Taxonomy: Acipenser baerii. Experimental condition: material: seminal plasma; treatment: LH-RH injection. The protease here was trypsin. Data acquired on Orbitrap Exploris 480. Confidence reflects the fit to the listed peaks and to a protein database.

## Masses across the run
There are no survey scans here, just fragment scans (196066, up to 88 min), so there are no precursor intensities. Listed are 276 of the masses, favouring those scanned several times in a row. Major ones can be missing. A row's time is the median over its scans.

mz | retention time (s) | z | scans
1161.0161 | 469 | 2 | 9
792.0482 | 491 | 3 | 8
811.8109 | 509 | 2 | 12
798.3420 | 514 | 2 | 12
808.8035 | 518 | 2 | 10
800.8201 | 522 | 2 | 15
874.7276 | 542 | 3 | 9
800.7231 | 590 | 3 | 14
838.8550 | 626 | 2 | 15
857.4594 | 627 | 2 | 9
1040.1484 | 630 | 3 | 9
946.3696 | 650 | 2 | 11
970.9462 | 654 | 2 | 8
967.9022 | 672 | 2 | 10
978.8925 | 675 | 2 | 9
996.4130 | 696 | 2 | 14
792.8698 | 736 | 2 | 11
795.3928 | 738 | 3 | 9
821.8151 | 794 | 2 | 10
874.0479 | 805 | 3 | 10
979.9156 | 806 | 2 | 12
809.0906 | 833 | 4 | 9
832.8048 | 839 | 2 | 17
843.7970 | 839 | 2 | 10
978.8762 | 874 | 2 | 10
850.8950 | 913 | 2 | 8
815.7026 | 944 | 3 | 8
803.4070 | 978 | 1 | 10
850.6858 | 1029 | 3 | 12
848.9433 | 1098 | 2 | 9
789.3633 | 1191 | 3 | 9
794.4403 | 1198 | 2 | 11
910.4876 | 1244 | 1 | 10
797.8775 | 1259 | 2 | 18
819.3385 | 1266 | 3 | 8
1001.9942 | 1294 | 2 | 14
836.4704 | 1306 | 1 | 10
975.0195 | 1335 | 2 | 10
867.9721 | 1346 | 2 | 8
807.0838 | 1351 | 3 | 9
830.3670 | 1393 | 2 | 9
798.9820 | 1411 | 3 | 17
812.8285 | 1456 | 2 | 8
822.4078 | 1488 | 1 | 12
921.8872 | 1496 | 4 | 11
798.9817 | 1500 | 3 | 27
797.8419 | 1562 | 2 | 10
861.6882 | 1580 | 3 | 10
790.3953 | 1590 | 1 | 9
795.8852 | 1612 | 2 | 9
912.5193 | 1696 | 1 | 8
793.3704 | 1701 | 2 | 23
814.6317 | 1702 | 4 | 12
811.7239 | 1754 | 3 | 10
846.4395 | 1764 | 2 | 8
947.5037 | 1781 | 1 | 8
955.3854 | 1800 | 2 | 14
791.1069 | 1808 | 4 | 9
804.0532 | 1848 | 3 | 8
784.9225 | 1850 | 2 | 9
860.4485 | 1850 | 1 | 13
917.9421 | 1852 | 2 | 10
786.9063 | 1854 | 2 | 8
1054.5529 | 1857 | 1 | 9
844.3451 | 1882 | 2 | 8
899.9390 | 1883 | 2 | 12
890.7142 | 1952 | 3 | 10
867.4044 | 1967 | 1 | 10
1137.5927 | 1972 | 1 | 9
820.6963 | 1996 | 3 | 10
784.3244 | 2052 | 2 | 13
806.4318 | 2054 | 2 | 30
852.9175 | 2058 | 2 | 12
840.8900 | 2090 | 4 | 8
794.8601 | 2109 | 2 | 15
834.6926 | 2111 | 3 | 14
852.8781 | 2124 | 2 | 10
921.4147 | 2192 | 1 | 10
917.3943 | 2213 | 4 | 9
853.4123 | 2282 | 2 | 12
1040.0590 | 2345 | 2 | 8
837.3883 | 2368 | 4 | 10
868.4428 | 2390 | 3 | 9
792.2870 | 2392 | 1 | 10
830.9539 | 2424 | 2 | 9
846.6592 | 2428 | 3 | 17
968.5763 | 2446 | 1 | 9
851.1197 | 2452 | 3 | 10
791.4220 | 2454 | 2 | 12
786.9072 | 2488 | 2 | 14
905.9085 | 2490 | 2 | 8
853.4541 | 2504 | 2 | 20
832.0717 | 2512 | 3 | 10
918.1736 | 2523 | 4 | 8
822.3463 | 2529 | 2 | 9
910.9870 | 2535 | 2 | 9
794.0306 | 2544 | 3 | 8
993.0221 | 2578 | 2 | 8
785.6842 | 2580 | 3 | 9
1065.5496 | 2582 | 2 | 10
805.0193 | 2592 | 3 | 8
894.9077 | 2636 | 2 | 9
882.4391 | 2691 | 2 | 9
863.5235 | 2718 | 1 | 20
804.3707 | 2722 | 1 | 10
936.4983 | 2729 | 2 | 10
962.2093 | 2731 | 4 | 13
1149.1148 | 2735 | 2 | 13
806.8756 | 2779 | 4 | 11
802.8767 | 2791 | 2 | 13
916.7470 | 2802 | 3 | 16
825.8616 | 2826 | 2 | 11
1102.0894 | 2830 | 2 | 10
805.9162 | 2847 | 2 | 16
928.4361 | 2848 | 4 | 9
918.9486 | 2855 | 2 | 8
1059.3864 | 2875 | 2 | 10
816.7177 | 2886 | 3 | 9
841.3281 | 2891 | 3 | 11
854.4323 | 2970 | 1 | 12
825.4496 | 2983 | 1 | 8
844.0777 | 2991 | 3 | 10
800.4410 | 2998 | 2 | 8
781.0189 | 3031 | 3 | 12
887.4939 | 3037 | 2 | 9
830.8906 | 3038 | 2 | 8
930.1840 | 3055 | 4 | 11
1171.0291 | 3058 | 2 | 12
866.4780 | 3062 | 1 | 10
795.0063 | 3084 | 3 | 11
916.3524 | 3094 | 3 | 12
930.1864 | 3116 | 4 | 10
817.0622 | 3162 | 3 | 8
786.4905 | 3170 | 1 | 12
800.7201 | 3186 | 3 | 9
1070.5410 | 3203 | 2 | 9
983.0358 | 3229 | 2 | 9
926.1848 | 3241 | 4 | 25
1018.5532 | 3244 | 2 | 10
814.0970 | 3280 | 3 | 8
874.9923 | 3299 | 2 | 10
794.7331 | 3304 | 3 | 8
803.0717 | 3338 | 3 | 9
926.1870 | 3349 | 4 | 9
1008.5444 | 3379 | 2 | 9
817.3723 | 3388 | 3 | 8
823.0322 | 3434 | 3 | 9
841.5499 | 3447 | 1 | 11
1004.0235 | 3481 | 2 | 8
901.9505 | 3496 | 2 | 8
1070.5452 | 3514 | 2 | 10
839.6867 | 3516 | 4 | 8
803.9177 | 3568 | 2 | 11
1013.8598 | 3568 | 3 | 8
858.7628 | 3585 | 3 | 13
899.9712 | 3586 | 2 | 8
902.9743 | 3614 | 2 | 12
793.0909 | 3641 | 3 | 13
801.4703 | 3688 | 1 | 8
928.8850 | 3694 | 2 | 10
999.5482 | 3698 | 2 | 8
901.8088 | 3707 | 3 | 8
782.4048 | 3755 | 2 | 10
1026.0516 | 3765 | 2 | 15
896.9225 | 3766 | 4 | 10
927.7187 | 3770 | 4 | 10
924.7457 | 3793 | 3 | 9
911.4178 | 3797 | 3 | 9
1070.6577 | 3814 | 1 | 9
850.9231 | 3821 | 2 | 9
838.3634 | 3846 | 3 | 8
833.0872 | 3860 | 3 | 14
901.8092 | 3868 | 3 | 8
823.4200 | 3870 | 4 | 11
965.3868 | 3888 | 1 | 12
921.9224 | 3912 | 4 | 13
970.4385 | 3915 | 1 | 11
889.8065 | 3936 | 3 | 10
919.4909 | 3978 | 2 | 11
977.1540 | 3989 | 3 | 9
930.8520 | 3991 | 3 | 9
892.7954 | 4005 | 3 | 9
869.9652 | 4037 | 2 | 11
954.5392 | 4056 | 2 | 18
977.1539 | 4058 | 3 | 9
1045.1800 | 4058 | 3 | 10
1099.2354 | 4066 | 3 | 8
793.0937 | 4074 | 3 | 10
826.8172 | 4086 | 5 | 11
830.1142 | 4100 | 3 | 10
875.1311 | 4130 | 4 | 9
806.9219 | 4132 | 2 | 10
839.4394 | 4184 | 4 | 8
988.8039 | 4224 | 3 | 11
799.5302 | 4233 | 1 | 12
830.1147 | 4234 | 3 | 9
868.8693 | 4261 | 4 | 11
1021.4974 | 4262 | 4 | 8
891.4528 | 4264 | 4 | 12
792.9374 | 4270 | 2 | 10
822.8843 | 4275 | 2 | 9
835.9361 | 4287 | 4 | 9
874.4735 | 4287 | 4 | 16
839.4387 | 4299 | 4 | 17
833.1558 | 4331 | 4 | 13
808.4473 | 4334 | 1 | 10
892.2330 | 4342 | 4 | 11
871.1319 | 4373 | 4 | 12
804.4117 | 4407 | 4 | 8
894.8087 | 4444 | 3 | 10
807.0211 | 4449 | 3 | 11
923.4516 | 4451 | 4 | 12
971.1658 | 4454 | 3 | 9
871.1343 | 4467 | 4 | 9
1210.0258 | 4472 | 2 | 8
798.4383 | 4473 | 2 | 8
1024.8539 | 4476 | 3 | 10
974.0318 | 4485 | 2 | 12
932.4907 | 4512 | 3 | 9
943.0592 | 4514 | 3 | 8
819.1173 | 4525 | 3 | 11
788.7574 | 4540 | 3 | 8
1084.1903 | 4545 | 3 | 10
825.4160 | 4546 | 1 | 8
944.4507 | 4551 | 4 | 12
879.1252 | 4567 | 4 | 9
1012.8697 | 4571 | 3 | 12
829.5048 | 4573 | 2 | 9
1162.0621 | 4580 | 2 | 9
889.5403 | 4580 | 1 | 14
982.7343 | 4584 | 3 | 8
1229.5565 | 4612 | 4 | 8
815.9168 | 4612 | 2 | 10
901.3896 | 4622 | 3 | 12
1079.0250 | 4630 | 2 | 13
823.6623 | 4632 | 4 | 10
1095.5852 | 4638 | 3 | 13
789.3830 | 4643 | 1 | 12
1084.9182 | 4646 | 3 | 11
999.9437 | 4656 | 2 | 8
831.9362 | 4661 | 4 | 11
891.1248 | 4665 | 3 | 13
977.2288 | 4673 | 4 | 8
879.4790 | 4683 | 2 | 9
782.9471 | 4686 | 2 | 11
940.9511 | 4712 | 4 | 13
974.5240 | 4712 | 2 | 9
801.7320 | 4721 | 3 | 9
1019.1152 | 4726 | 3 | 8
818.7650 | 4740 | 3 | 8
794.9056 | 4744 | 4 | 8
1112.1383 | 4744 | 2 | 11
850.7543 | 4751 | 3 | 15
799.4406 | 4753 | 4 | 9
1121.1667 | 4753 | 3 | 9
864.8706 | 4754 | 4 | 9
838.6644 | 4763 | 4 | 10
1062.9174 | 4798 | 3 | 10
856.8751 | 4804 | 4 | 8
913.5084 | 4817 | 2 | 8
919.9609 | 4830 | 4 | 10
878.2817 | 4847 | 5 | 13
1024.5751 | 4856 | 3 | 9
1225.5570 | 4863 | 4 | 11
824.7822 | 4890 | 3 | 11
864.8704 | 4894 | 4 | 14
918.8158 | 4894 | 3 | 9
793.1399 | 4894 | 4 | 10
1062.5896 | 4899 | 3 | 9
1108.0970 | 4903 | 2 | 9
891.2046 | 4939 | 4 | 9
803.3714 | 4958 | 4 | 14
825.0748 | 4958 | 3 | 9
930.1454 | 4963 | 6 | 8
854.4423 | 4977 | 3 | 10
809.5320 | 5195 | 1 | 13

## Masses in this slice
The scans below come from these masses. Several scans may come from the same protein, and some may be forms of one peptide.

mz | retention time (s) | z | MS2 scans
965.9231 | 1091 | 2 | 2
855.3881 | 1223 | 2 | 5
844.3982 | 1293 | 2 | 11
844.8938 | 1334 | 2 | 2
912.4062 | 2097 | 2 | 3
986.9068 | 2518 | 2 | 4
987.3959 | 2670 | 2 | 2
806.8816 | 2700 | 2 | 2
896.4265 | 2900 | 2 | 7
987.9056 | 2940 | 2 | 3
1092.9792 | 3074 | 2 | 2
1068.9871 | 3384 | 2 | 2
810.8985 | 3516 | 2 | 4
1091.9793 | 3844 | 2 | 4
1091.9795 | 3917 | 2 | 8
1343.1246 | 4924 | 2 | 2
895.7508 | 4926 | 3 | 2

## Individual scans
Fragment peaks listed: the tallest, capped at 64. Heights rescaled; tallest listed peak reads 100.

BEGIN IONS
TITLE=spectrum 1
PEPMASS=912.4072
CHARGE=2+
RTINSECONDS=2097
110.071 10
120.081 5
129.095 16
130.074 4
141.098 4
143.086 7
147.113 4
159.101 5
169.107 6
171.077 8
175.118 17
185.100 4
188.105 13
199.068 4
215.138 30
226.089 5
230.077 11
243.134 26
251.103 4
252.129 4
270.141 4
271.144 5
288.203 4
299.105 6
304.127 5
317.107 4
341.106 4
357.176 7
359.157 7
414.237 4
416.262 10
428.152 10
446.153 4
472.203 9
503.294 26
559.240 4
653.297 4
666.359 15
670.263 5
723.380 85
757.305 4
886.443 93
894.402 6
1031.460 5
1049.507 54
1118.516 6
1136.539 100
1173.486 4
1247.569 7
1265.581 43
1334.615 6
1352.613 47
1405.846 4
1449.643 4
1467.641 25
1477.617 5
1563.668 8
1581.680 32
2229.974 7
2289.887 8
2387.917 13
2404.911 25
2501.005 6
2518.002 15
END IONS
Explained peaks: [(175.118, "y1"), (288.203, "y2"), (416.262, "y4"), (503.294, "y5"), (666.359, "y6"), (723.380, "y7"), (886.443, "y8"), (1049.507, "y9"), (1136.539, "y10"), (1265.581, "y11"), (1352.613, "y12"), (1467.641, "y13"), (1581.680, "y14"), (243.134, "b2"), (357.176, "b3"), (472.203, "b4"), (559.240, "b5"), (1247.569, "y11-H2O"), (1563.668, "y14-H2O"), (670.263, "b6-H2O"), (757.305, "b7-H2O"), (215.138, "a2"), (230.077, "ND internal"), (251.103, "SY internal"), (317.107, "NDS internal"), (446.153, "ENDS internal")]
Likeliest peptide: LENDSESYYGYSGALR
Certainty: high
Not ruled out: none in contention
From: Transferrin-like domain-containing protein (EOD39_6957, A0A444U8B4, Acipenser ruthenus)

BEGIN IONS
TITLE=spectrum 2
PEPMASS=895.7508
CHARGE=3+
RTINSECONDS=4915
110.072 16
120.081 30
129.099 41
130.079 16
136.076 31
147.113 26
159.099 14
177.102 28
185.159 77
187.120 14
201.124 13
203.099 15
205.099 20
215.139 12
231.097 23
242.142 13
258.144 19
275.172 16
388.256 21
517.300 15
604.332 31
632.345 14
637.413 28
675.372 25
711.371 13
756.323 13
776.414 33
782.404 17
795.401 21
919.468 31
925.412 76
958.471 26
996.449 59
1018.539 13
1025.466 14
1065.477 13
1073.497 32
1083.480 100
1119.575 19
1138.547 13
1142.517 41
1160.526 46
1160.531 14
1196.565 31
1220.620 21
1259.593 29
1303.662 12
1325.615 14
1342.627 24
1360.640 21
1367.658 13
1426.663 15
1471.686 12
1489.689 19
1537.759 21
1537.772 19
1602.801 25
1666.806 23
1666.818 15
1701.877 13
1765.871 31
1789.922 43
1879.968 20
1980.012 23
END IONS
Explained peaks: [(147.113, "y1"), (275.172, "y2"), (388.256, "y3"), (517.300, "y4"), (604.332, "y5"), (675.372, "y6"), (776.414, "y7"), (925.412, "y8"), (996.449, "y9"), (1083.480, "y10"), (1196.565, "y11"), (1325.615, "y12"), (1426.663, "y13"), (205.099, "b2"), (632.345, "b6"), (795.401, "b7"), (958.471, "b8"), (1073.497, "b9"), (1160.526, "b10"), (1259.593, "b11"), (1360.640, "b12"), (1489.689, "b13"), (258.144, "y2-NH3"), (1065.477, "y10-H2O"), (1142.517, "b10-H2O"), (1342.627, "b12-H2O"), (1471.686, "b13-H2O"), (177.102, "a2"), (201.124, "VT internal"), (231.097, "TE internal"), (120.081, "imm F"), (136.076, "imm Y")]
Likeliest peptide: GFLGKEYYDSVTELSAC[+45.9877]TASELQK
Certainty: high
Not ruled out: none in contention
From: Transferrin-like domain-containing protein (EOD39_6957, A0A444U8B4, Acipenser ruthenus)
Apparently also in the isolation window: VINDNFTIVEGLM[+15.9949]TTVHAYTATQK (3+), giving y6 711.371, y7 782.404, y8 919.468, y9 1018.539, y10 1119.575, y12 1367.658, y14 1537.772, y15 1666.818, y16 1765.871, y18 1980.012

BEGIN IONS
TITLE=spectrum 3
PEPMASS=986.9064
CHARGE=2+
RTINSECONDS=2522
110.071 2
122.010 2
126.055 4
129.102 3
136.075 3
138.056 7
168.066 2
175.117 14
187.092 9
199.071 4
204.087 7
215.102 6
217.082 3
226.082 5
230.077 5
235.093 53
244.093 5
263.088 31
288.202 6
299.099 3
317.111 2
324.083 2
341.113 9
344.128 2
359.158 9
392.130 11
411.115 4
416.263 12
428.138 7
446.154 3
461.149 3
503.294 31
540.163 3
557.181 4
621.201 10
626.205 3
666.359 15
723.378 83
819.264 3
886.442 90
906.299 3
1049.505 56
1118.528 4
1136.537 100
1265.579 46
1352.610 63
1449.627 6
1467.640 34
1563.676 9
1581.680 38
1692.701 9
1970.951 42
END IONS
Compared with scan 1, this peptide measures about 149.00 Da heavier. The peaks in common include that scan's y7, y8, y9, y10, y11, y12, y13 and y14. Shifted by that mass: that scan's b2 to 392.130 (b3 here), b4 to 621.201 (b5 here).
Explained peaks: [(175.117, "y1"), (288.202, "y2"), (416.263, "y4"), (503.294, "y5"), (666.359, "y6"), (723.378, "y7"), (886.442, "y8"), (1049.505, "y9"), (1136.537, "y10"), (1265.579, "y11"), (1352.610, "y12"), (1467.640, "y13"), (1581.680, "y14"), (263.088, "b2"), (392.130, "b3"), (621.201, "b5"), (1118.528, "y10-H2O"), (1449.627, "y13-H2O"), (1563.676, "y14-H2O"), (1692.701, "y15-H2O"), (819.264, "b7-H2O"), (906.299, "b8-H2O"), (122.010, "a1"), (235.093, "a2"), (199.071, "SE-H2O internal"), (217.082, "SE internal"), (226.082, "EN-H2O internal"), (230.077, "ND internal"), (244.093, "EN internal"), (299.099, "NDS-H2O internal"), (317.111, "NDS internal"), (446.154, "ENDS internal"), (136.075, "imm Y")]
Likeliest peptide: C[+45.9877]LENDSESYYGYSGALR
Certainty: high
Not ruled out: none in contention
From: Transferrin-like domain-containing protein (EOD39_6957, A0A444U8B4, Acipenser ruthenus)

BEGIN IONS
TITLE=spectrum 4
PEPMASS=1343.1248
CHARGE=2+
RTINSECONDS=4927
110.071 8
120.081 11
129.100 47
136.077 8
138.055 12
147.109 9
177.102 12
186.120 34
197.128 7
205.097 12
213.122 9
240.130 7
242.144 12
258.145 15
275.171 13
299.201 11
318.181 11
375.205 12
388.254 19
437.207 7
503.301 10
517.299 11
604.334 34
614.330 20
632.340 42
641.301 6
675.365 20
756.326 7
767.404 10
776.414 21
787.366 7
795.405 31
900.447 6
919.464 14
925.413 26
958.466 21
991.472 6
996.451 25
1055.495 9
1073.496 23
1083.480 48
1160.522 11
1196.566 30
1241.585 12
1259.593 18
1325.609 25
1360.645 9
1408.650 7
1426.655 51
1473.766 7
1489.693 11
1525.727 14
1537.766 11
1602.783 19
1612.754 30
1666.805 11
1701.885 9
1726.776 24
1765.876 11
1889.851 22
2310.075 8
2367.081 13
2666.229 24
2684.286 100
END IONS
Same neutral mass as scan 2, at another charge and at about the same time. Shared peaks include scan 2's y6, y7, y8, y9, y10, y11, y12 and y13.
Explained peaks: [(275.171, "y2"), (388.254, "y3"), (517.299, "y4"), (604.334, "y5"), (675.365, "y6"), (776.414, "y7"), (925.413, "y8"), (996.451, "y9"), (1083.480, "y10"), (1196.566, "y11"), (1325.609, "y12"), (1426.655, "y13"), (1525.727, "y14"), (1612.754, "y15"), (205.097, "b2"), (318.181, "b3"), (375.205, "b4"), (503.301, "b5"), (632.340, "b6"), (795.405, "b7"), (958.466, "b8"), (1073.496, "b9"), (1160.522, "b10"), (1259.593, "b11"), (1360.645, "b12"), (1489.693, "b13"), (1602.783, "b14"), (258.145, "y2-NH3"), (1408.650, "y13-H2O"), (614.330, "b6-H2O"), (1241.585, "b11-H2O"), (177.102, "a2"), (767.404, "a7"), (120.081, "imm F"), (136.077, "imm Y")]
Likeliest peptide: GFLGKEYYDSVTELSAC[+45.9877]TASELQK
Certainty: high
Not ruled out: none in contention
From: Transferrin-like domain-containing protein (EOD39_6957, A0A444U8B4, Acipenser ruthenus)

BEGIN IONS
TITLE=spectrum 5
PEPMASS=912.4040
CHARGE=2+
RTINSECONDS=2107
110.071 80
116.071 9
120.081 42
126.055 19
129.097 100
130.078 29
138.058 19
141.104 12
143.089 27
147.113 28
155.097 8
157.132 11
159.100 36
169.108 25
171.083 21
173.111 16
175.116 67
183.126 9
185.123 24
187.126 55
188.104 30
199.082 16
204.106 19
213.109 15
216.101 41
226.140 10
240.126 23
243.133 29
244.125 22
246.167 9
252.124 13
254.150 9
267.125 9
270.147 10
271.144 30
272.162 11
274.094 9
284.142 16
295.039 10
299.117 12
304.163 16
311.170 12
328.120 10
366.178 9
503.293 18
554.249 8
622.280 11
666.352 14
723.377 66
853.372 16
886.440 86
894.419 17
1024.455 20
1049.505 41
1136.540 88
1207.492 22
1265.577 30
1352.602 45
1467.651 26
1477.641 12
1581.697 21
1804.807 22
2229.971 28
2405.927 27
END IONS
The same precursor as scan 1 and at about the same time. Shared peaks include that scan's y7, y8, y9, y10, y11, y12, y13 and y14.
Explained peaks: [(175.116, "y1"), (503.293, "y5"), (666.352, "y6"), (723.377, "y7"), (886.440, "y8"), (1049.505, "y9"), (1136.540, "y10"), (1265.577, "y11"), (1352.602, "y12"), (1467.651, "y13"), (1581.697, "y14"), (243.133, "b2")]
Likeliest peptide: LENDSESYYGYSGALR
Certainty: high
Not ruled out: none in contention
From: Transferrin-like domain-containing protein (EOD39_6957, A0A444U8B4, Acipenser ruthenus)

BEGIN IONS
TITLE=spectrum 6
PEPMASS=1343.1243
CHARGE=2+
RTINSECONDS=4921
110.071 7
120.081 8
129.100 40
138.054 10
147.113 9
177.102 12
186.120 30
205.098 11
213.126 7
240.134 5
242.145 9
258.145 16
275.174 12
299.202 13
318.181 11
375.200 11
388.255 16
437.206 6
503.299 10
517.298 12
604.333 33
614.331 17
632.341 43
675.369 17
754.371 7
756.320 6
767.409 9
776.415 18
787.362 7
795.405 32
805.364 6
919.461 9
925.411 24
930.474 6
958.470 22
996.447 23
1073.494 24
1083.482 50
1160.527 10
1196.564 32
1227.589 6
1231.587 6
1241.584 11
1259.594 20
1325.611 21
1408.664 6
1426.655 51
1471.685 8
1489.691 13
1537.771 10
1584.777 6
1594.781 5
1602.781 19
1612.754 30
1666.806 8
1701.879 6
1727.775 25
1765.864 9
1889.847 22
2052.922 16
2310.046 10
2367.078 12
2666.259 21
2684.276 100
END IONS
Same precursor as scan 4 and at about the same time. Recurring here: scan 4's y7, y8, y9, y10, y11, y12, y13 and y15.
Explained peaks: [(147.113, "y1"), (275.174, "y2"), (388.255, "y3"), (517.298, "y4"), (604.333, "y5"), (675.369, "y6"), (776.415, "y7"), (925.411, "y8"), (996.447, "y9"), (1083.482, "y10"), (1196.564, "y11"), (1325.611, "y12"), (1426.655, "y13"), (1612.754, "y15"), (1727.775, "y16"), (205.098, "b2"), (318.181, "b3"), (375.200, "b4"), (503.299, "b5"), (632.341, "b6"), (795.405, "b7"), (958.470, "b8"), (1073.494, "b9"), (1160.527, "b10"), (1259.594, "b11"), (1489.691, "b13"), (1602.781, "b14"), (258.145, "y2-NH3"), (614.331, "b6-H2O"), (1241.584, "b11-H2O"), (1471.685, "b13-H2O"), (177.102, "a2"), (767.409, "a7"), (930.474, "a8"), (120.081, "imm F")]
Likeliest peptide: GFLGKEYYDSVTELSAC[+45.9877]TASELQK
Certainty: high
Not ruled out: none in contention
From: Transferrin-like domain-containing protein (EOD39_6957, A0A444U8B4, Acipenser ruthenus)

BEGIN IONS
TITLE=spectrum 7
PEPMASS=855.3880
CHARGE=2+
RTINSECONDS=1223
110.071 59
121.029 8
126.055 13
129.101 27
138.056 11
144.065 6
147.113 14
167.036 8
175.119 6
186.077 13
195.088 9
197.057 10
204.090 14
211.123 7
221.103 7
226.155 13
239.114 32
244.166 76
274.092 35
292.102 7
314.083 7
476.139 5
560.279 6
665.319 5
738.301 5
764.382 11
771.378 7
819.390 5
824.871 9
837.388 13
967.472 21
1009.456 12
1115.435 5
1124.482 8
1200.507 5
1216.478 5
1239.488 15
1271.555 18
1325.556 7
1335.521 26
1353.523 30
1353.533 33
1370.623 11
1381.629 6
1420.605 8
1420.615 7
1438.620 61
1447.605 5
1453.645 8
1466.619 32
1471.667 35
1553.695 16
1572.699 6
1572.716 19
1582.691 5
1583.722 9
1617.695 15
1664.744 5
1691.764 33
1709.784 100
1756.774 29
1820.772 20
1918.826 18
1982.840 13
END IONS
Explained peaks: [(147.113, "y1"), (244.166, "y2"), (665.319, "y6"), (1009.456, "y9"), (1124.482, "y10"), (1271.555, "y11"), (1370.623, "y12"), (1471.667, "y13"), (1572.716, "y14"), (239.114, "b2"), (1239.488, "b11"), (1353.533, "b12"), (1466.619, "b13"), (129.101, "y1-H2O"), (226.155, "y2-H2O"), (1453.645, "y13-H2O"), (221.103, "b2-H2O"), (1335.521, "b12-H2O"), (1438.620, "a13"), (1709.784, "prec"), (110.071, "imm H")]
Likeliest peptide: HTTVFDNTEGDNIPK with a sodium ion in place of a proton (+21.982 Da) (unlocalised)
Certainty: fairly high
Not ruled out: none in contention
From: Transferrin-like domain-containing protein (EOD39_6957, A0A444U8B4, Acipenser ruthenus)

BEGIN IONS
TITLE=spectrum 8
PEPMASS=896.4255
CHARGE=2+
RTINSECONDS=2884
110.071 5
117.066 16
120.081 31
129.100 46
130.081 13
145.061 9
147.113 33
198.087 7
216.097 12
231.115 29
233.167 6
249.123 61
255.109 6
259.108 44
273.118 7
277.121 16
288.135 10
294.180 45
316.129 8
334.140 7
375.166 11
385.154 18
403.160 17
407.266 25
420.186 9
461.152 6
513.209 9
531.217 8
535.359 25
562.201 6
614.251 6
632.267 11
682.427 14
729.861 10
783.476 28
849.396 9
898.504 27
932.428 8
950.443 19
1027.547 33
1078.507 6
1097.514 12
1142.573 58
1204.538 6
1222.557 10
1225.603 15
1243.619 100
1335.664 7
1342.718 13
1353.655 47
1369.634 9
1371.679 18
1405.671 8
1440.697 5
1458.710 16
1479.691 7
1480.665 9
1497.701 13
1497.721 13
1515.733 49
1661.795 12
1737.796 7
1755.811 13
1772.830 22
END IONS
Explained peaks: [(147.113, "y1"), (294.180, "y2"), (407.266, "y3"), (535.359, "y4"), (682.427, "y5"), (783.476, "y6"), (898.504, "y7"), (1027.547, "y8"), (1142.573, "y9"), (1243.619, "y10"), (1371.679, "y11"), (1458.710, "y12"), (729.861, "y12^2"), (1515.733, "y13"), (277.121, "b2"), (334.140, "b3"), (1225.603, "y10-H2O"), (1440.697, "y12-H2O"), (1497.721, "y13-H2O"), (259.108, "b2-H2O"), (316.129, "b3-H2O"), (403.160, "b4-H2O"), (531.217, "b5-H2O"), (632.267, "b6-H2O"), (1480.665, "b13-H2O"), (249.123, "a2"), (117.066, "GS-CO internal"), (145.061, "GS internal"), (198.087, "SQ-H2O internal"), (216.097, "SQ internal"), (255.109, "GSQ-H2O internal"), (273.118, "GSQ internal"), (420.186, "FGSQ internal"), (461.152, "TDED internal"), (120.081, "imm F")]
Likeliest peptide: EFGSQTDEDTFKLFK
Certainty: high
Not ruled out: none in contention
From: Transferrin-like domain-containing protein (EOD39_6957, A0A444U8B4, Acipenser ruthenus)

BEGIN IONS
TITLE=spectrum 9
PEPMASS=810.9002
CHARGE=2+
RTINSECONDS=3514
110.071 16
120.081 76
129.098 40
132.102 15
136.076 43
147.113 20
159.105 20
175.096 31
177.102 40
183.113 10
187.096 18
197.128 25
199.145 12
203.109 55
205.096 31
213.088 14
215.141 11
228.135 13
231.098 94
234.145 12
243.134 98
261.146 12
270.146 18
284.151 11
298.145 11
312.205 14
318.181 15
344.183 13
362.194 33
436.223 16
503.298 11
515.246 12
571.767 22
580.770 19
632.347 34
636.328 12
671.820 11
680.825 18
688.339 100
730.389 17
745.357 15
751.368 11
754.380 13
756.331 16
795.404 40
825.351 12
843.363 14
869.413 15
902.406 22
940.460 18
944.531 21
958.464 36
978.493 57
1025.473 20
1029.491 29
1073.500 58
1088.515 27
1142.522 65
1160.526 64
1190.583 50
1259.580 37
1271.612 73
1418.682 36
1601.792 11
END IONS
Compared with scan 2, this peptide measures about 1064.44 Da lighter. The peaks in common include that scan's b2, b6, b7, b8, b9, b10 and b11.
Explained peaks: [(132.102, "y1"), (261.146, "y2"), (362.194, "y3"), (205.096, "b2"), (318.181, "b3"), (503.298, "b5"), (632.347, "b6"), (795.404, "b7"), (958.464, "b8"), (1073.500, "b9"), (1160.526, "b10"), (580.770, "b10^2"), (1259.580, "b11"), (680.825, "b12^2"), (745.357, "b13^2"), (243.134, "y2-H2O"), (344.183, "y3-H2O"), (940.460, "b8-H2O"), (1142.522, "b10-H2O"), (571.767, "b10-H2O^2"), (671.820, "b12-H2O^2"), (177.102, "a2"), (213.088, "TE-H2O internal"), (231.098, "TE internal"), (120.081, "imm F"), (136.076, "imm Y")]
Likeliest peptide: GFLGKEYYDSVTEL
Certainty: high
Not ruled out: none in contention
From: Transferrin-like domain-containing protein (EOD39_6957, A0A444U8B4, Acipenser ruthenus)

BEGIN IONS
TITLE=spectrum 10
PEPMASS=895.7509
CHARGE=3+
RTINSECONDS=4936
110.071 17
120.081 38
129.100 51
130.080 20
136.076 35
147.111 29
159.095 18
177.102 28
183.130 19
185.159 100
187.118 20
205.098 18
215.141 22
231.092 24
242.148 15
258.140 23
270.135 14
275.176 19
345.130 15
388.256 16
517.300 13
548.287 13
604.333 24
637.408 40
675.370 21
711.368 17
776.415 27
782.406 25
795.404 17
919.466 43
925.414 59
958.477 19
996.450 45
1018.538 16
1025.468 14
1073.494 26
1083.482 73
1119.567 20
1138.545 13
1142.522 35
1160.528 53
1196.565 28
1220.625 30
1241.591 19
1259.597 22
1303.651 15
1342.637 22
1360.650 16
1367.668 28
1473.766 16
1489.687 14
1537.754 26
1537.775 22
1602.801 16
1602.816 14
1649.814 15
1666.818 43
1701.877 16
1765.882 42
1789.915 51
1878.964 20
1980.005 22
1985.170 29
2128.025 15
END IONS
The same precursor as scan 2 and at about the same time. The peaks in common include scan 2's y4, y5, y6, y7, y8, y9, y10 and y11.
Explained peaks: [(147.111, "y1"), (275.176, "y2"), (388.256, "y3"), (517.300, "y4"), (604.333, "y5"), (675.370, "y6"), (776.415, "y7"), (925.414, "y8"), (996.450, "y9"), (1083.482, "y10"), (1196.565, "y11"), (205.098, "b2"), (795.404, "b7"), (958.477, "b8"), (1073.494, "b9"), (1160.528, "b10"), (1259.597, "b11"), (1360.650, "b12"), (1489.687, "b13"), (1142.522, "b10-H2O"), (1241.591, "b11-H2O"), (1342.637, "b12-H2O"), (177.102, "a2"), (242.148, "LQ internal"), (120.081, "imm F"), (136.076, "imm Y")]
Likeliest peptide: GFLGKEYYDSVTELSAC[+45.9877]TASELQK
Certainty: high
Not ruled out: none in contention
From: Transferrin-like domain-containing protein (EOD39_6957, A0A444U8B4, Acipenser ruthenus)
Apparently also in the isolation window: VINDNFTIVEGLM[+15.9949]TTVHAYTATQK (3+), giving y6 711.368, y7 782.406, y8 919.466, y9 1018.538, y11 1220.625, y12 1367.668, y14 1537.775, y15 1666.818, y16 1765.882, y17 1878.964, y18 1980.005

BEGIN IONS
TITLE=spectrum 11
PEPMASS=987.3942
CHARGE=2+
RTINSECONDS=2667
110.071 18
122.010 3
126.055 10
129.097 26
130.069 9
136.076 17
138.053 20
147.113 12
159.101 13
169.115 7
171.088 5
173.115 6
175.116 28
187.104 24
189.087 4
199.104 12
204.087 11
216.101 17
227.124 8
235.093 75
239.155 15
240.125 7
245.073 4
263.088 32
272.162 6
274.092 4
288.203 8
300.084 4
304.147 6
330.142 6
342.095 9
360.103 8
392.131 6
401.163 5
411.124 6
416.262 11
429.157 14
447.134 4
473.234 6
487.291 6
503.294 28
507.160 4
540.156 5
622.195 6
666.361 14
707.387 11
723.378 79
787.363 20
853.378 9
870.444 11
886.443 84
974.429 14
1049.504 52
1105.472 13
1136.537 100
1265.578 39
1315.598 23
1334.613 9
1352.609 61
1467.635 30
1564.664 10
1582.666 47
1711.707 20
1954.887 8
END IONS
Relative to scan 3, the neutral mass is about 0.98 Da heavier. Recurring here: that scan's y6, y7, y8, y9, y10, y11, y12 and y13. Shifted by that mass: that scan's y14 to 1582.666.
Explained peaks: [(288.203, "y2"), (416.262, "y4"), (503.294, "y5"), (666.361, "y6"), (723.378, "y7"), (886.443, "y8"), (1049.504, "y9"), (1136.537, "y10"), (1265.578, "y11"), (1352.609, "y12"), (1467.635, "y13"), (1582.666, "y14"), (1711.707, "y15"), (263.088, "b2"), (392.131, "b3"), (507.160, "b4"), (1334.613, "y12-H2O"), (1564.664, "y14-H2O"), (122.010, "a1"), (235.093, "a2"), (342.095, "EN[+0.9840]D-H2O internal"), (360.103, "EN[+0.9840]D internal"), (447.134, "EN[+0.9840]DS internal"), (136.076, "imm Y")]
Likeliest peptide: C[+45.9877]LEN[+0.9840]DSESYYGYSGALR
Certainty: high
Not ruled out: none in contention
From: Transferrin-like domain-containing protein (EOD39_6957, A0A444U8B4, Acipenser ruthenus)

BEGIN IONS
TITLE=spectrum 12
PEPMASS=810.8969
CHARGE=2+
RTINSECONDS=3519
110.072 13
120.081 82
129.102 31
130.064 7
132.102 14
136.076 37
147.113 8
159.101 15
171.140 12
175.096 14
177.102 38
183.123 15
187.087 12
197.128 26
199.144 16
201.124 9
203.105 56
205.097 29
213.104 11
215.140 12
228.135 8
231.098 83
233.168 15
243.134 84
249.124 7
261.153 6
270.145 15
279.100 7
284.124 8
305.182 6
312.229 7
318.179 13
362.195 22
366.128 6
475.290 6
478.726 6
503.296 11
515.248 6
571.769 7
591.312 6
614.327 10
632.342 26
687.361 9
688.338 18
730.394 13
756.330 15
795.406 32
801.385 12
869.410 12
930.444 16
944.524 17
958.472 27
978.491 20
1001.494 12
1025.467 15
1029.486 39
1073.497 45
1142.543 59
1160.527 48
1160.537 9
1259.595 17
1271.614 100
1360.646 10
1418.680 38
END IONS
The same precursor as scan 9 and at about the same time. Recurring here: scan 9's b6, b7, b8, b9, b10, b11, y1 and y3.
Explained peaks: [(132.102, "y1"), (362.195, "y3"), (205.097, "b2"), (318.179, "b3"), (503.296, "b5"), (632.342, "b6"), (795.406, "b7"), (958.472, "b8"), (1073.497, "b9"), (1160.527, "b10"), (1259.595, "b11"), (1360.646, "b12"), (243.134, "y2-H2O"), (187.087, "b2-H2O"), (614.327, "b6-H2O"), (571.769, "b10-H2O^2"), (177.102, "a2"), (201.124, "VT internal"), (203.105, "TE-CO internal"), (231.098, "TE internal"), (279.100, "YD internal"), (366.128, "YDS internal"), (120.081, "imm F"), (136.076, "imm Y")]
Likeliest peptide: GFLGKEYYDSVTEL
Certainty: high
Not ruled out: none in contention
From: Transferrin-like domain-containing protein (EOD39_6957, A0A444U8B4, Acipenser ruthenus)

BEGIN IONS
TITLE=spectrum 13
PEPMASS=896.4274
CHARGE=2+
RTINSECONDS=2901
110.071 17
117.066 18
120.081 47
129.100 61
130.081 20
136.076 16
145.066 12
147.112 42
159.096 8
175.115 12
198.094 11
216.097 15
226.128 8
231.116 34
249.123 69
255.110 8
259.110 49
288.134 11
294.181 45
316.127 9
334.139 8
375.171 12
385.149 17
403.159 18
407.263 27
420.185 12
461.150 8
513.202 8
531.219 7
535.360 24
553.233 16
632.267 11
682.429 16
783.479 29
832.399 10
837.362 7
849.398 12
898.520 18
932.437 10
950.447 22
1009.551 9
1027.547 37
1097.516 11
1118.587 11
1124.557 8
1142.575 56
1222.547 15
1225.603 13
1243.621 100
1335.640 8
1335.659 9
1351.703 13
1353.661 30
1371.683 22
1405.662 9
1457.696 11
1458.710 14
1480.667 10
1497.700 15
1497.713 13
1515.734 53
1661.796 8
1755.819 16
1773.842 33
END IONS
Same precursor as scan 8 and at about the same time. The peaks in common include that scan's y5, y6, y8, y9, y10, y11, y12 and y13.
Explained peaks: [(147.112, "y1"), (294.181, "y2"), (407.263, "y3"), (535.360, "y4"), (682.429, "y5"), (783.479, "y6"), (1027.547, "y8"), (1142.575, "y9"), (1243.621, "y10"), (1371.683, "y11"), (1458.710, "y12"), (1515.734, "y13"), (334.139, "b3"), (1124.557, "y9-H2O"), (1225.603, "y10-H2O"), (1353.661, "y11-H2O"), (1497.713, "y13-H2O"), (259.110, "b2-H2O"), (316.127, "b3-H2O"), (403.159, "b4-H2O"), (531.219, "b5-H2O"), (632.267, "b6-H2O"), (1480.667, "b13-H2O"), (249.123, "a2"), (216.097, "SQ internal"), (420.185, "FGSQ internal"), (461.150, "TDED internal"), (120.081, "imm F")]
Likeliest peptide: EFGSQTDEDTFKLFK
Certainty: high
Not ruled out: none in contention
From: Transferrin-like domain-containing protein (EOD39_6957, A0A444U8B4, Acipenser ruthenus)

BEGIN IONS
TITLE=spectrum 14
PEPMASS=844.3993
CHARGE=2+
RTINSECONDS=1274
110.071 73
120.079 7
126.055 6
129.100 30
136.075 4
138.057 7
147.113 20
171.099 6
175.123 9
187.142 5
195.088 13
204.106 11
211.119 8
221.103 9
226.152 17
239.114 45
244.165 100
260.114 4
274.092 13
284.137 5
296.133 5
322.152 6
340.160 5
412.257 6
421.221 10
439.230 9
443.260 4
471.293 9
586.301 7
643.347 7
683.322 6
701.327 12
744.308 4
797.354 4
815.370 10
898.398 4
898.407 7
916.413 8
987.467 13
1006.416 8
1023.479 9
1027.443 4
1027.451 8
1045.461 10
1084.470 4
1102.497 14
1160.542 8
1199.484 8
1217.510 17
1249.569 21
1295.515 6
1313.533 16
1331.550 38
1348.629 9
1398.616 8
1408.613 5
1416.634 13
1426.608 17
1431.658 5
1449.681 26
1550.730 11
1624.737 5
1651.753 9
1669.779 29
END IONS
Compared with scan 7, the neutral mass is about 21.98 Da lighter. Recurring here: that scan's b2, y1 and y2. Shifted by that mass: that scan's b11 to 1217.510, b12 to 1331.550, y6 to 643.347, y9 to 987.467, y11 to 1249.569.
Explained peaks: [(147.113, "y1"), (244.165, "y2"), (471.293, "y4"), (643.347, "y6"), (987.467, "y9"), (1249.569, "y11"), (1348.629, "y12"), (1449.681, "y13"), (1550.730, "y14"), (239.114, "b2"), (340.160, "b3"), (439.230, "b4"), (586.301, "b5"), (701.327, "b6"), (815.370, "b7"), (916.413, "b8"), (1045.461, "b9"), (1102.497, "b10"), (1217.510, "b11"), (1331.550, "b12"), (129.100, "y1-H2O"), (1431.658, "y13-H2O"), (221.103, "b2-H2O"), (322.152, "b3-H2O"), (421.221, "b4-H2O"), (683.322, "b6-H2O"), (797.354, "b7-H2O"), (898.407, "b8-H2O"), (1027.451, "b9-H2O"), (1084.470, "b10-H2O"), (1199.484, "b11-H2O"), (1313.533, "b12-H2O"), (1426.608, "b13-H2O"), (211.119, "a2"), (110.071, "imm H"), (120.079, "imm F")]
Likeliest peptide: HTTVFDNTEGDNIPK
Certainty: high
Not ruled out: none in contention
From: Transferrin-like domain-containing protein (EOD39_6957, A0A444U8B4, Acipenser ruthenus)

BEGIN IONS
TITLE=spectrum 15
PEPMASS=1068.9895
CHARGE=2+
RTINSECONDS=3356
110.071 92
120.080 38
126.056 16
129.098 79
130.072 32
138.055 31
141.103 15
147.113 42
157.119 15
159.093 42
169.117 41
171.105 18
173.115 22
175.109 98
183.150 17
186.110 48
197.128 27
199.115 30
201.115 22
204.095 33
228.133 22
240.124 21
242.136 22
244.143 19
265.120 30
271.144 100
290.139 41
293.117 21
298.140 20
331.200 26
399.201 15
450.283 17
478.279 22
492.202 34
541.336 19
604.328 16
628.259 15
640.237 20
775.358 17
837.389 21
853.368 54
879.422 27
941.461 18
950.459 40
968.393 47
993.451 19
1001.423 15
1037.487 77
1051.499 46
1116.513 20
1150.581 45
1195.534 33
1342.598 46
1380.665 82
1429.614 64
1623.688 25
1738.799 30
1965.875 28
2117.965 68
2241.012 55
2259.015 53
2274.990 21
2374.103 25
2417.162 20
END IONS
Explained peaks: [(147.113, "y1"), (604.328, "y5"), (879.422, "y8"), (950.459, "y9"), (1037.487, "y10"), (1150.581, "y11"), (1380.665, "y13"), (293.117, "b2"), (265.120, "a2")]
Likeliest peptide: EYYDSVTELSACTASELQK
Certainty: fairly high
Not ruled out: none in contention
From: Transferrin-like domain-containing protein (EOD39_6957, A0A444U8B4, Acipenser ruthenus)

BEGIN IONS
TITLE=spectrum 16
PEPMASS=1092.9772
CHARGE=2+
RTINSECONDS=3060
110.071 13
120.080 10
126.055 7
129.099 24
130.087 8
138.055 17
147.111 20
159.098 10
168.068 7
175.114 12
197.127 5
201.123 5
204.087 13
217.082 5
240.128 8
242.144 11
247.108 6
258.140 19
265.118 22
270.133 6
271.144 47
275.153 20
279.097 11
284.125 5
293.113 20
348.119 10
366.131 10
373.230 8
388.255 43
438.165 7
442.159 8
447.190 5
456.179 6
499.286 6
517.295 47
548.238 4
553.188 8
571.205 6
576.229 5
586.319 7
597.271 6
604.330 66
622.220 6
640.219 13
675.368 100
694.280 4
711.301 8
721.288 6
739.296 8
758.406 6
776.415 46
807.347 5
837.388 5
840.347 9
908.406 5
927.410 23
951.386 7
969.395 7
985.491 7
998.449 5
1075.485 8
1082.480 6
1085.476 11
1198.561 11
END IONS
Against scan 15, this peptide measures about 47.98 Da heavier. Shared peaks include scan 15's b2, y1 and y5. Shifted by that mass: that scan's y8 to 927.410, y9 to 998.449, y10 to 1085.476, y11 to 1198.561.
Explained peaks: [(147.111, "y1"), (388.255, "y3"), (517.295, "y4"), (604.330, "y5"), (675.368, "y6"), (776.415, "y7"), (927.410, "y8"), (998.449, "y9"), (1085.476, "y10"), (1198.561, "y11"), (293.113, "b2"), (456.179, "b3"), (571.205, "b4"), (130.087, "y1-NH3"), (499.286, "y4-H2O"), (586.319, "y5-H2O"), (758.406, "y7-H2O"), (438.165, "b3-H2O"), (553.188, "b4-H2O"), (640.219, "b5-H2O"), (739.296, "b6-H2O"), (840.347, "b7-H2O"), (265.118, "a2"), (201.123, "VT internal"), (217.082, "SE internal"), (279.097, "YD internal"), (348.119, "YDS-H2O internal"), (366.131, "YDS internal"), (442.159, "YYD internal")]
Likeliest peptide: EYYDSVTELSAC[+47.9847]TASELQK
Certainty: fairly high
Not ruled out: none in contention
From: Transferrin-like domain-containing protein (EOD39_6957, A0A444U8B4, Acipenser ruthenus)

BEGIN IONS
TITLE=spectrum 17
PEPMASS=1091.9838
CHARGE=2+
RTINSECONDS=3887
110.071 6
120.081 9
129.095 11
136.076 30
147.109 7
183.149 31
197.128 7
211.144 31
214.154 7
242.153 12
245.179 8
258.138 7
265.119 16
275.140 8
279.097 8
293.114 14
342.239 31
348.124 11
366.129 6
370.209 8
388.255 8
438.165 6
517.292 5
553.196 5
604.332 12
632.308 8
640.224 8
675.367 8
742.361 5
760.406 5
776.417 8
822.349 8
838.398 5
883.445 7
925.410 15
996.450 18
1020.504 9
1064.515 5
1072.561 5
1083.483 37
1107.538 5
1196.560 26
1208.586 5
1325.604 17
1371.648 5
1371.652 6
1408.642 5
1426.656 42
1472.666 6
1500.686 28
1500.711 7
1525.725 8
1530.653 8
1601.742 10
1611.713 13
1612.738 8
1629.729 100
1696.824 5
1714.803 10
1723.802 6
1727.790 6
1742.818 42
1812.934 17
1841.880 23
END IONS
Relative to scan 15, this peptide measures about 45.99 Da heavier. Shared peaks include scan 15's b2 and y5. Moved by the same mass: scan 15's y8 to 925.410, y9 to 996.450, y10 to 1083.483, y11 to 1196.560, y13 to 1426.656.
Explained peaks: [(388.255, "y3"), (517.292, "y4"), (604.332, "y5"), (675.367, "y6"), (776.417, "y7"), (925.410, "y8"), (996.450, "y9"), (1083.483, "y10"), (1196.560, "y11"), (1325.604, "y12"), (1426.656, "y13"), (1525.725, "y14"), (1612.738, "y15"), (1727.790, "y16"), (293.114, "b2"), (1408.642, "y13-H2O"), (438.165, "b3-H2O"), (553.196, "b4-H2O"), (640.224, "b5-H2O"), (265.119, "a2"), (366.129, "YDS internal"), (136.076, "imm Y")]
Likeliest peptide: EYYDSVTELSAC[+45.9877]TASELQK
Certainty: high
Not ruled out: none in contention
From: Transferrin-like domain-containing protein (EOD39_6957, A0A444U8B4, Acipenser ruthenus)

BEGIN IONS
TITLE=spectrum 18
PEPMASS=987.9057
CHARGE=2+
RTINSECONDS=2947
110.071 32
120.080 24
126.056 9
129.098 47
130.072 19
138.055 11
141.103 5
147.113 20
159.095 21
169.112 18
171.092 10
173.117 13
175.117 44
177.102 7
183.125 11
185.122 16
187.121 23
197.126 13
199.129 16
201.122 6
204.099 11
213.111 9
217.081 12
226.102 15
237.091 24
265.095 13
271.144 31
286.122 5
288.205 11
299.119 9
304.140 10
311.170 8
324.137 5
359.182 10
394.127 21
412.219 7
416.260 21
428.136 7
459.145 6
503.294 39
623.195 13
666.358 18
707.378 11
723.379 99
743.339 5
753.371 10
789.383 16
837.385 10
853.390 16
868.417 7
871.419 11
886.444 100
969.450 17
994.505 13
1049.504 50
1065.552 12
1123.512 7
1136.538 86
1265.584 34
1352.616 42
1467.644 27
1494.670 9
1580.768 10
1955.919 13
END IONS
Against scan 3, this peptide measures about 2.00 Da heavier. The peaks in common include scan 3's y6, y7, y8, y9, y10, y11, y12 and y13. Shifted by that mass: scan 3's b3 to 394.127, b5 to 623.195.
Explained peaks: [(175.117, "y1"), (288.205, "y2"), (416.260, "y4"), (503.294, "y5"), (666.358, "y6"), (723.379, "y7"), (886.444, "y8"), (1049.504, "y9"), (1136.538, "y10"), (1265.584, "y11"), (1352.616, "y12"), (1467.644, "y13"), (394.127, "b3"), (623.195, "b5"), (868.417, "y8-H2O"), (237.091, "a2"), (217.081, "SE internal")]
Likeliest peptide: C[+47.9847]LENDSESYYGYSGALR
Certainty: fairly high
Not ruled out: none in contention
From: Transferrin-like domain-containing protein (EOD39_6957, A0A444U8B4, Acipenser ruthenus)

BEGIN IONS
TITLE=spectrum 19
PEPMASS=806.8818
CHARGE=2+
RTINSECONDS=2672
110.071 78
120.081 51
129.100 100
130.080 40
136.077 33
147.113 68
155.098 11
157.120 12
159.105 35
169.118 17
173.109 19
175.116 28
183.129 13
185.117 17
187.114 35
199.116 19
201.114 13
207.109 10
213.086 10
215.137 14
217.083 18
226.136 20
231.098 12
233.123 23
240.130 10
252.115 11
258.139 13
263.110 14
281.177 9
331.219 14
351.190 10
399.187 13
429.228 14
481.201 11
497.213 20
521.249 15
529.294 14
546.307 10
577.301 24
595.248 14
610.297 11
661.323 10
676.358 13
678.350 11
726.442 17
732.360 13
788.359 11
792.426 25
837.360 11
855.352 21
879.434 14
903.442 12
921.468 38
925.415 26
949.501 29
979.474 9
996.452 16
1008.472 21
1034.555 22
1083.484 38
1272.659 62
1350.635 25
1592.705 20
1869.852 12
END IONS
Compared with scan 17, the neutral mass is about 570.20 Da lighter. The peaks in common include scan 17's y8, y9 and y10.
Explained peaks: [(147.113, "y1"), (925.415, "y8"), (996.452, "y9"), (1083.484, "y10"), (399.187, "b4-H2O")]
Likeliest peptide: SVTELSAC[+45.9877]TASELQK
Certainty: fairly high
Not ruled out: none in contention
From: Transferrin-like domain-containing protein (EOD39_6957, A0A444U8B4, Acipenser ruthenus)

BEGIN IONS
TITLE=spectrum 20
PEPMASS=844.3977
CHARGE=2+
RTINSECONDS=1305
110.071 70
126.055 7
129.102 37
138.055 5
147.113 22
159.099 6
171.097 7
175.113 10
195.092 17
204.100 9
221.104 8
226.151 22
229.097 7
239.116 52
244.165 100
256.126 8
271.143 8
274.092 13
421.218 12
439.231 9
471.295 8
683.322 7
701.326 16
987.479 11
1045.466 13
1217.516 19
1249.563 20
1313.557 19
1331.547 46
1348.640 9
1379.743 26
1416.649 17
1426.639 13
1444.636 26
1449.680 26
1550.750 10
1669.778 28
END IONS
The same precursor as scan 14. Recurring here: scan 14's y1, y2, y4, y9, y11, y12, y13 and y14.
Explained peaks: [(147.113, "y1"), (244.165, "y2"), (471.295, "y4"), (987.479, "y9"), (1249.563, "y11"), (1348.640, "y12"), (1449.680, "y13"), (1550.750, "y14"), (239.116, "b2"), (439.231, "b4"), (701.326, "b6"), (1045.466, "b9"), (1217.516, "b11"), (1331.547, "b12"), (1444.636, "b13"), (129.102, "y1-H2O"), (221.104, "b2-H2O"), (421.218, "b4-H2O"), (683.322, "b6-H2O"), (1313.557, "b12-H2O"), (1426.639, "b13-H2O"), (1416.649, "a13"), (110.071, "imm H")]
Likeliest peptide: HTTVFDNTEGDNIPK
Certainty: high
Not ruled out: none in contention
From: Transferrin-like domain-containing protein (EOD39_6957, A0A444U8B4, Acipenser ruthenus)

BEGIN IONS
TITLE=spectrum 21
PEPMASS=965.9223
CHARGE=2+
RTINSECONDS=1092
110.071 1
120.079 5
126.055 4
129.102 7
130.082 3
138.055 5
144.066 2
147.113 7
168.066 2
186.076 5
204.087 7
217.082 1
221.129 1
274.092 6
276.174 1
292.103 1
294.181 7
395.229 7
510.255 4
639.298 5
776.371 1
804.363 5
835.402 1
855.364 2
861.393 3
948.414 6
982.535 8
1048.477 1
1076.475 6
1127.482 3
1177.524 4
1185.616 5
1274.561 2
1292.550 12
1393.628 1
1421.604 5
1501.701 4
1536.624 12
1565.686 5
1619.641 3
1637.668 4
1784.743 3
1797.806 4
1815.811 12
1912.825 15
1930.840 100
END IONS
Explained peaks: [(147.113, "y1"), (294.181, "y2"), (395.229, "y3"), (510.255, "y4"), (639.298, "y5"), (855.364, "y7"), (1127.482, "y10"), (1274.561, "y11"), (1815.811, "y15"), (804.363, "b6"), (861.393, "b7"), (948.414, "b8"), (1076.475, "b9"), (1177.524, "b10"), (1292.550, "b11"), (1421.604, "b12"), (1536.624, "b13"), (1637.668, "b14"), (1784.743, "b15"), (129.102, "y1-H2O"), (1797.806, "y15-H2O"), (1619.641, "b14-H2O"), (776.371, "a6"), (1048.477, "a9"), (1930.840, "prec"), (120.079, "imm F")]
Likeliest peptide: DQQREFGSQTDEDTFK
Certainty: high
Not ruled out: none in contention
From: Transferrin-like domain-containing protein (EOD39_6957, A0A444U8B4, Acipenser ruthenus)

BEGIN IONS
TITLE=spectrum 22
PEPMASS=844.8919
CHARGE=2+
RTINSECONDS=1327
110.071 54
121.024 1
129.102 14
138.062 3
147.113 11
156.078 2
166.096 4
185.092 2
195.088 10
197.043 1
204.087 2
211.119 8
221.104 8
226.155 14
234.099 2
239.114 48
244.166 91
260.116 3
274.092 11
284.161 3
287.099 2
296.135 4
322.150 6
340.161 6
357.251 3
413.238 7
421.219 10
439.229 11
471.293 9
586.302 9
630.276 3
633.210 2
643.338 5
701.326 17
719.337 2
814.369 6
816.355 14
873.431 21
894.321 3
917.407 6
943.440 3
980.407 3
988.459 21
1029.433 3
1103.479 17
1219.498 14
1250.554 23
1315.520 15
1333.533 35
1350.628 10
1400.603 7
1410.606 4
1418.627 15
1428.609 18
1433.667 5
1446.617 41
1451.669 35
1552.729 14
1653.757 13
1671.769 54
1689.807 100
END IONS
Against scan 14, the neutral mass is about 0.99 Da heavier. The peaks in common include that scan's b3, b4, b5, b6, y1, y2, y4 and y6. Moved by the same mass: scan 14's b7 to 816.355, b8 to 917.407, y9 to 988.459, y11 to 1250.554.
Explained peaks: [(147.113, "y1"), (244.166, "y2"), (357.251, "y3"), (471.293, "y4"), (643.338, "y6"), (873.431, "y8"), (988.459, "y9"), (1250.554, "y11"), (239.114, "b2"), (340.161, "b3"), (439.229, "b4"), (586.302, "b5"), (701.326, "b6"), (816.355, "b7"), (917.407, "b8"), (129.102, "y1-H2O"), (226.155, "y2-H2O"), (221.104, "b2-H2O"), (322.150, "b3-H2O"), (421.219, "b4-H2O"), (1315.520, "b12-NH3"), (211.119, "a2"), (287.099, "GDN internal"), (110.071, "imm H")]
Likeliest peptide: HTTVFDN[+0.9840]TEGDNIPK
Certainty: high
Not ruled out: none in contention
From: Transferrin-like domain-containing protein (EOD39_6957, A0A444U8B4, Acipenser ruthenus)

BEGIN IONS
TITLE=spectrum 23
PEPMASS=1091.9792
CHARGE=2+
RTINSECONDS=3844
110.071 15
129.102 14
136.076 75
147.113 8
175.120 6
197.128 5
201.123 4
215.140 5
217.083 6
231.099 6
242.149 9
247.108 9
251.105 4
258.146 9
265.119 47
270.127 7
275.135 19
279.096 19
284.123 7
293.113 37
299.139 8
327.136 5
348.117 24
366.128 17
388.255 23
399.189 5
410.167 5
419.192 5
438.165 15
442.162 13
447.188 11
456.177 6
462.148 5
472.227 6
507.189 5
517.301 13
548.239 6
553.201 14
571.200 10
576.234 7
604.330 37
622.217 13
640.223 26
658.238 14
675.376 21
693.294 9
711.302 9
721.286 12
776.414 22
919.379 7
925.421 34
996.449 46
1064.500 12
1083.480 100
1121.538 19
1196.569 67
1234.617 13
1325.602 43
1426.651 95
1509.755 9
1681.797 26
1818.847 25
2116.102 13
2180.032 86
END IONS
Same precursor as scan 17. Recurring here: scan 17's y6, y7, y8, y9, y10, y11, y12 and y13.
Explained peaks: [(147.113, "y1"), (388.255, "y3"), (517.301, "y4"), (604.330, "y5"), (675.376, "y6"), (776.414, "y7"), (925.421, "y8"), (996.449, "y9"), (1083.480, "y10"), (1196.569, "y11"), (1325.602, "y12"), (1426.651, "y13"), (293.113, "b2"), (456.177, "b3"), (571.200, "b4"), (658.238, "b5"), (129.102, "y1-H2O"), (258.146, "y2-NH3"), (438.165, "b3-H2O"), (553.201, "b4-H2O"), (640.223, "b5-H2O"), (265.119, "a2"), (201.123, "VT internal"), (217.083, "SE internal"), (231.099, "TE internal"), (242.149, "LQ internal"), (251.105, "YD-CO internal"), (279.096, "YD internal"), (299.139, "YY-CO internal"), (327.136, "YY internal"), (348.117, "YDS-H2O internal"), (366.128, "YDS internal"), (442.162, "YYD internal"), (136.076, "imm Y")]
Likeliest peptide: EYYDSVTELSAC[+45.9877]TASELQK
Certainty: high
Not ruled out: none in contention
From: Transferrin-like domain-containing protein (EOD39_6957, A0A444U8B4, Acipenser ruthenus)

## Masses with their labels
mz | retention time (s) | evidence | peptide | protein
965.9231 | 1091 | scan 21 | DQQREFGSQTDEDTFK | Transferrin-like domain-containing protein (A0A444U8B4)
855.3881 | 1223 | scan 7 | HTTVFDNTEGDNIPK and a sodium ion in place of a proton (+21.982 Da), position not fixed by the fragments | Transferrin-like domain-containing protein (A0A444U8B4)
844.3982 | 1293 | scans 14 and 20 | HTTVFDNTEGDNIPK | Transferrin-like domain-containing protein (A0A444U8B4)
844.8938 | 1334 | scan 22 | HTTVFDN[+0.9840]TEGDNIPK | Transferrin-like domain-containing protein (A0A444U8B4)
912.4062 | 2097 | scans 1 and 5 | LENDSESYYGYSGALR | Transferrin-like domain-containing protein (A0A444U8B4)
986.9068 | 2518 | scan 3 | C[+45.9877]LENDSESYYGYSGALR | Transferrin-like domain-containing protein (A0A444U8B4)
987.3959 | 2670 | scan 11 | C[+45.9877]LEN[+0.9840]DSESYYGYSGALR | Transferrin-like domain-containing protein (A0A444U8B4)
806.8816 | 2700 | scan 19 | SVTELSAC[+45.9877]TASELQK | Transferrin-like domain-containing protein (A0A444U8B4)
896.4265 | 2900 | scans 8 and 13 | EFGSQTDEDTFKLFK | Transferrin-like domain-containing protein (A0A444U8B4)
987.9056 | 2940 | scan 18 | C[+47.9847]LENDSESYYGYSGALR | Transferrin-like domain-containing protein (A0A444U8B4)
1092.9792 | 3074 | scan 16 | EYYDSVTELSAC[+47.9847]TASELQK | Transferrin-like domain-containing protein (A0A444U8B4)
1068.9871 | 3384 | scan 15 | EYYDSVTELSACTASELQK | Transferrin-like domain-containing protein (A0A444U8B4)
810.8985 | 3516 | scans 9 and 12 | GFLGKEYYDSVTEL | Transferrin-like domain-containing protein (A0A444U8B4)
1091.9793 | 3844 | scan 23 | EYYDSVTELSAC[+45.9877]TASELQK | Transferrin-like domain-containing protein (A0A444U8B4)
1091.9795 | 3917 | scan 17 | EYYDSVTELSAC[+45.9877]TASELQK | Transferrin-like domain-containing protein (A0A444U8B4)
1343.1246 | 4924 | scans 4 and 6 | GFLGKEYYDSVTELSAC[+45.9877]TASELQK | Transferrin-like domain-containing protein (A0A444U8B4)
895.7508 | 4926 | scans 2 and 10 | GFLGKEYYDSVTELSAC[+45.9877]TASELQK | Transferrin-like domain-containing protein (A0A444U8B4)

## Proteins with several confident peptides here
- Scans 1, 2, 3, 4, 5, 6, 7, 8, 9, 10, 11, 12, 13, 14, 15, 16, 17, 18, 19, 20, 21, 22 and 23: 9 peptides of Transferrin-like domain-containing protein (EOD39_6957, A0A444U8B4, Acipenser ruthenus). These scans cover residues 522-538, 551-565, 621-639 and 664-687 of its 697 residues.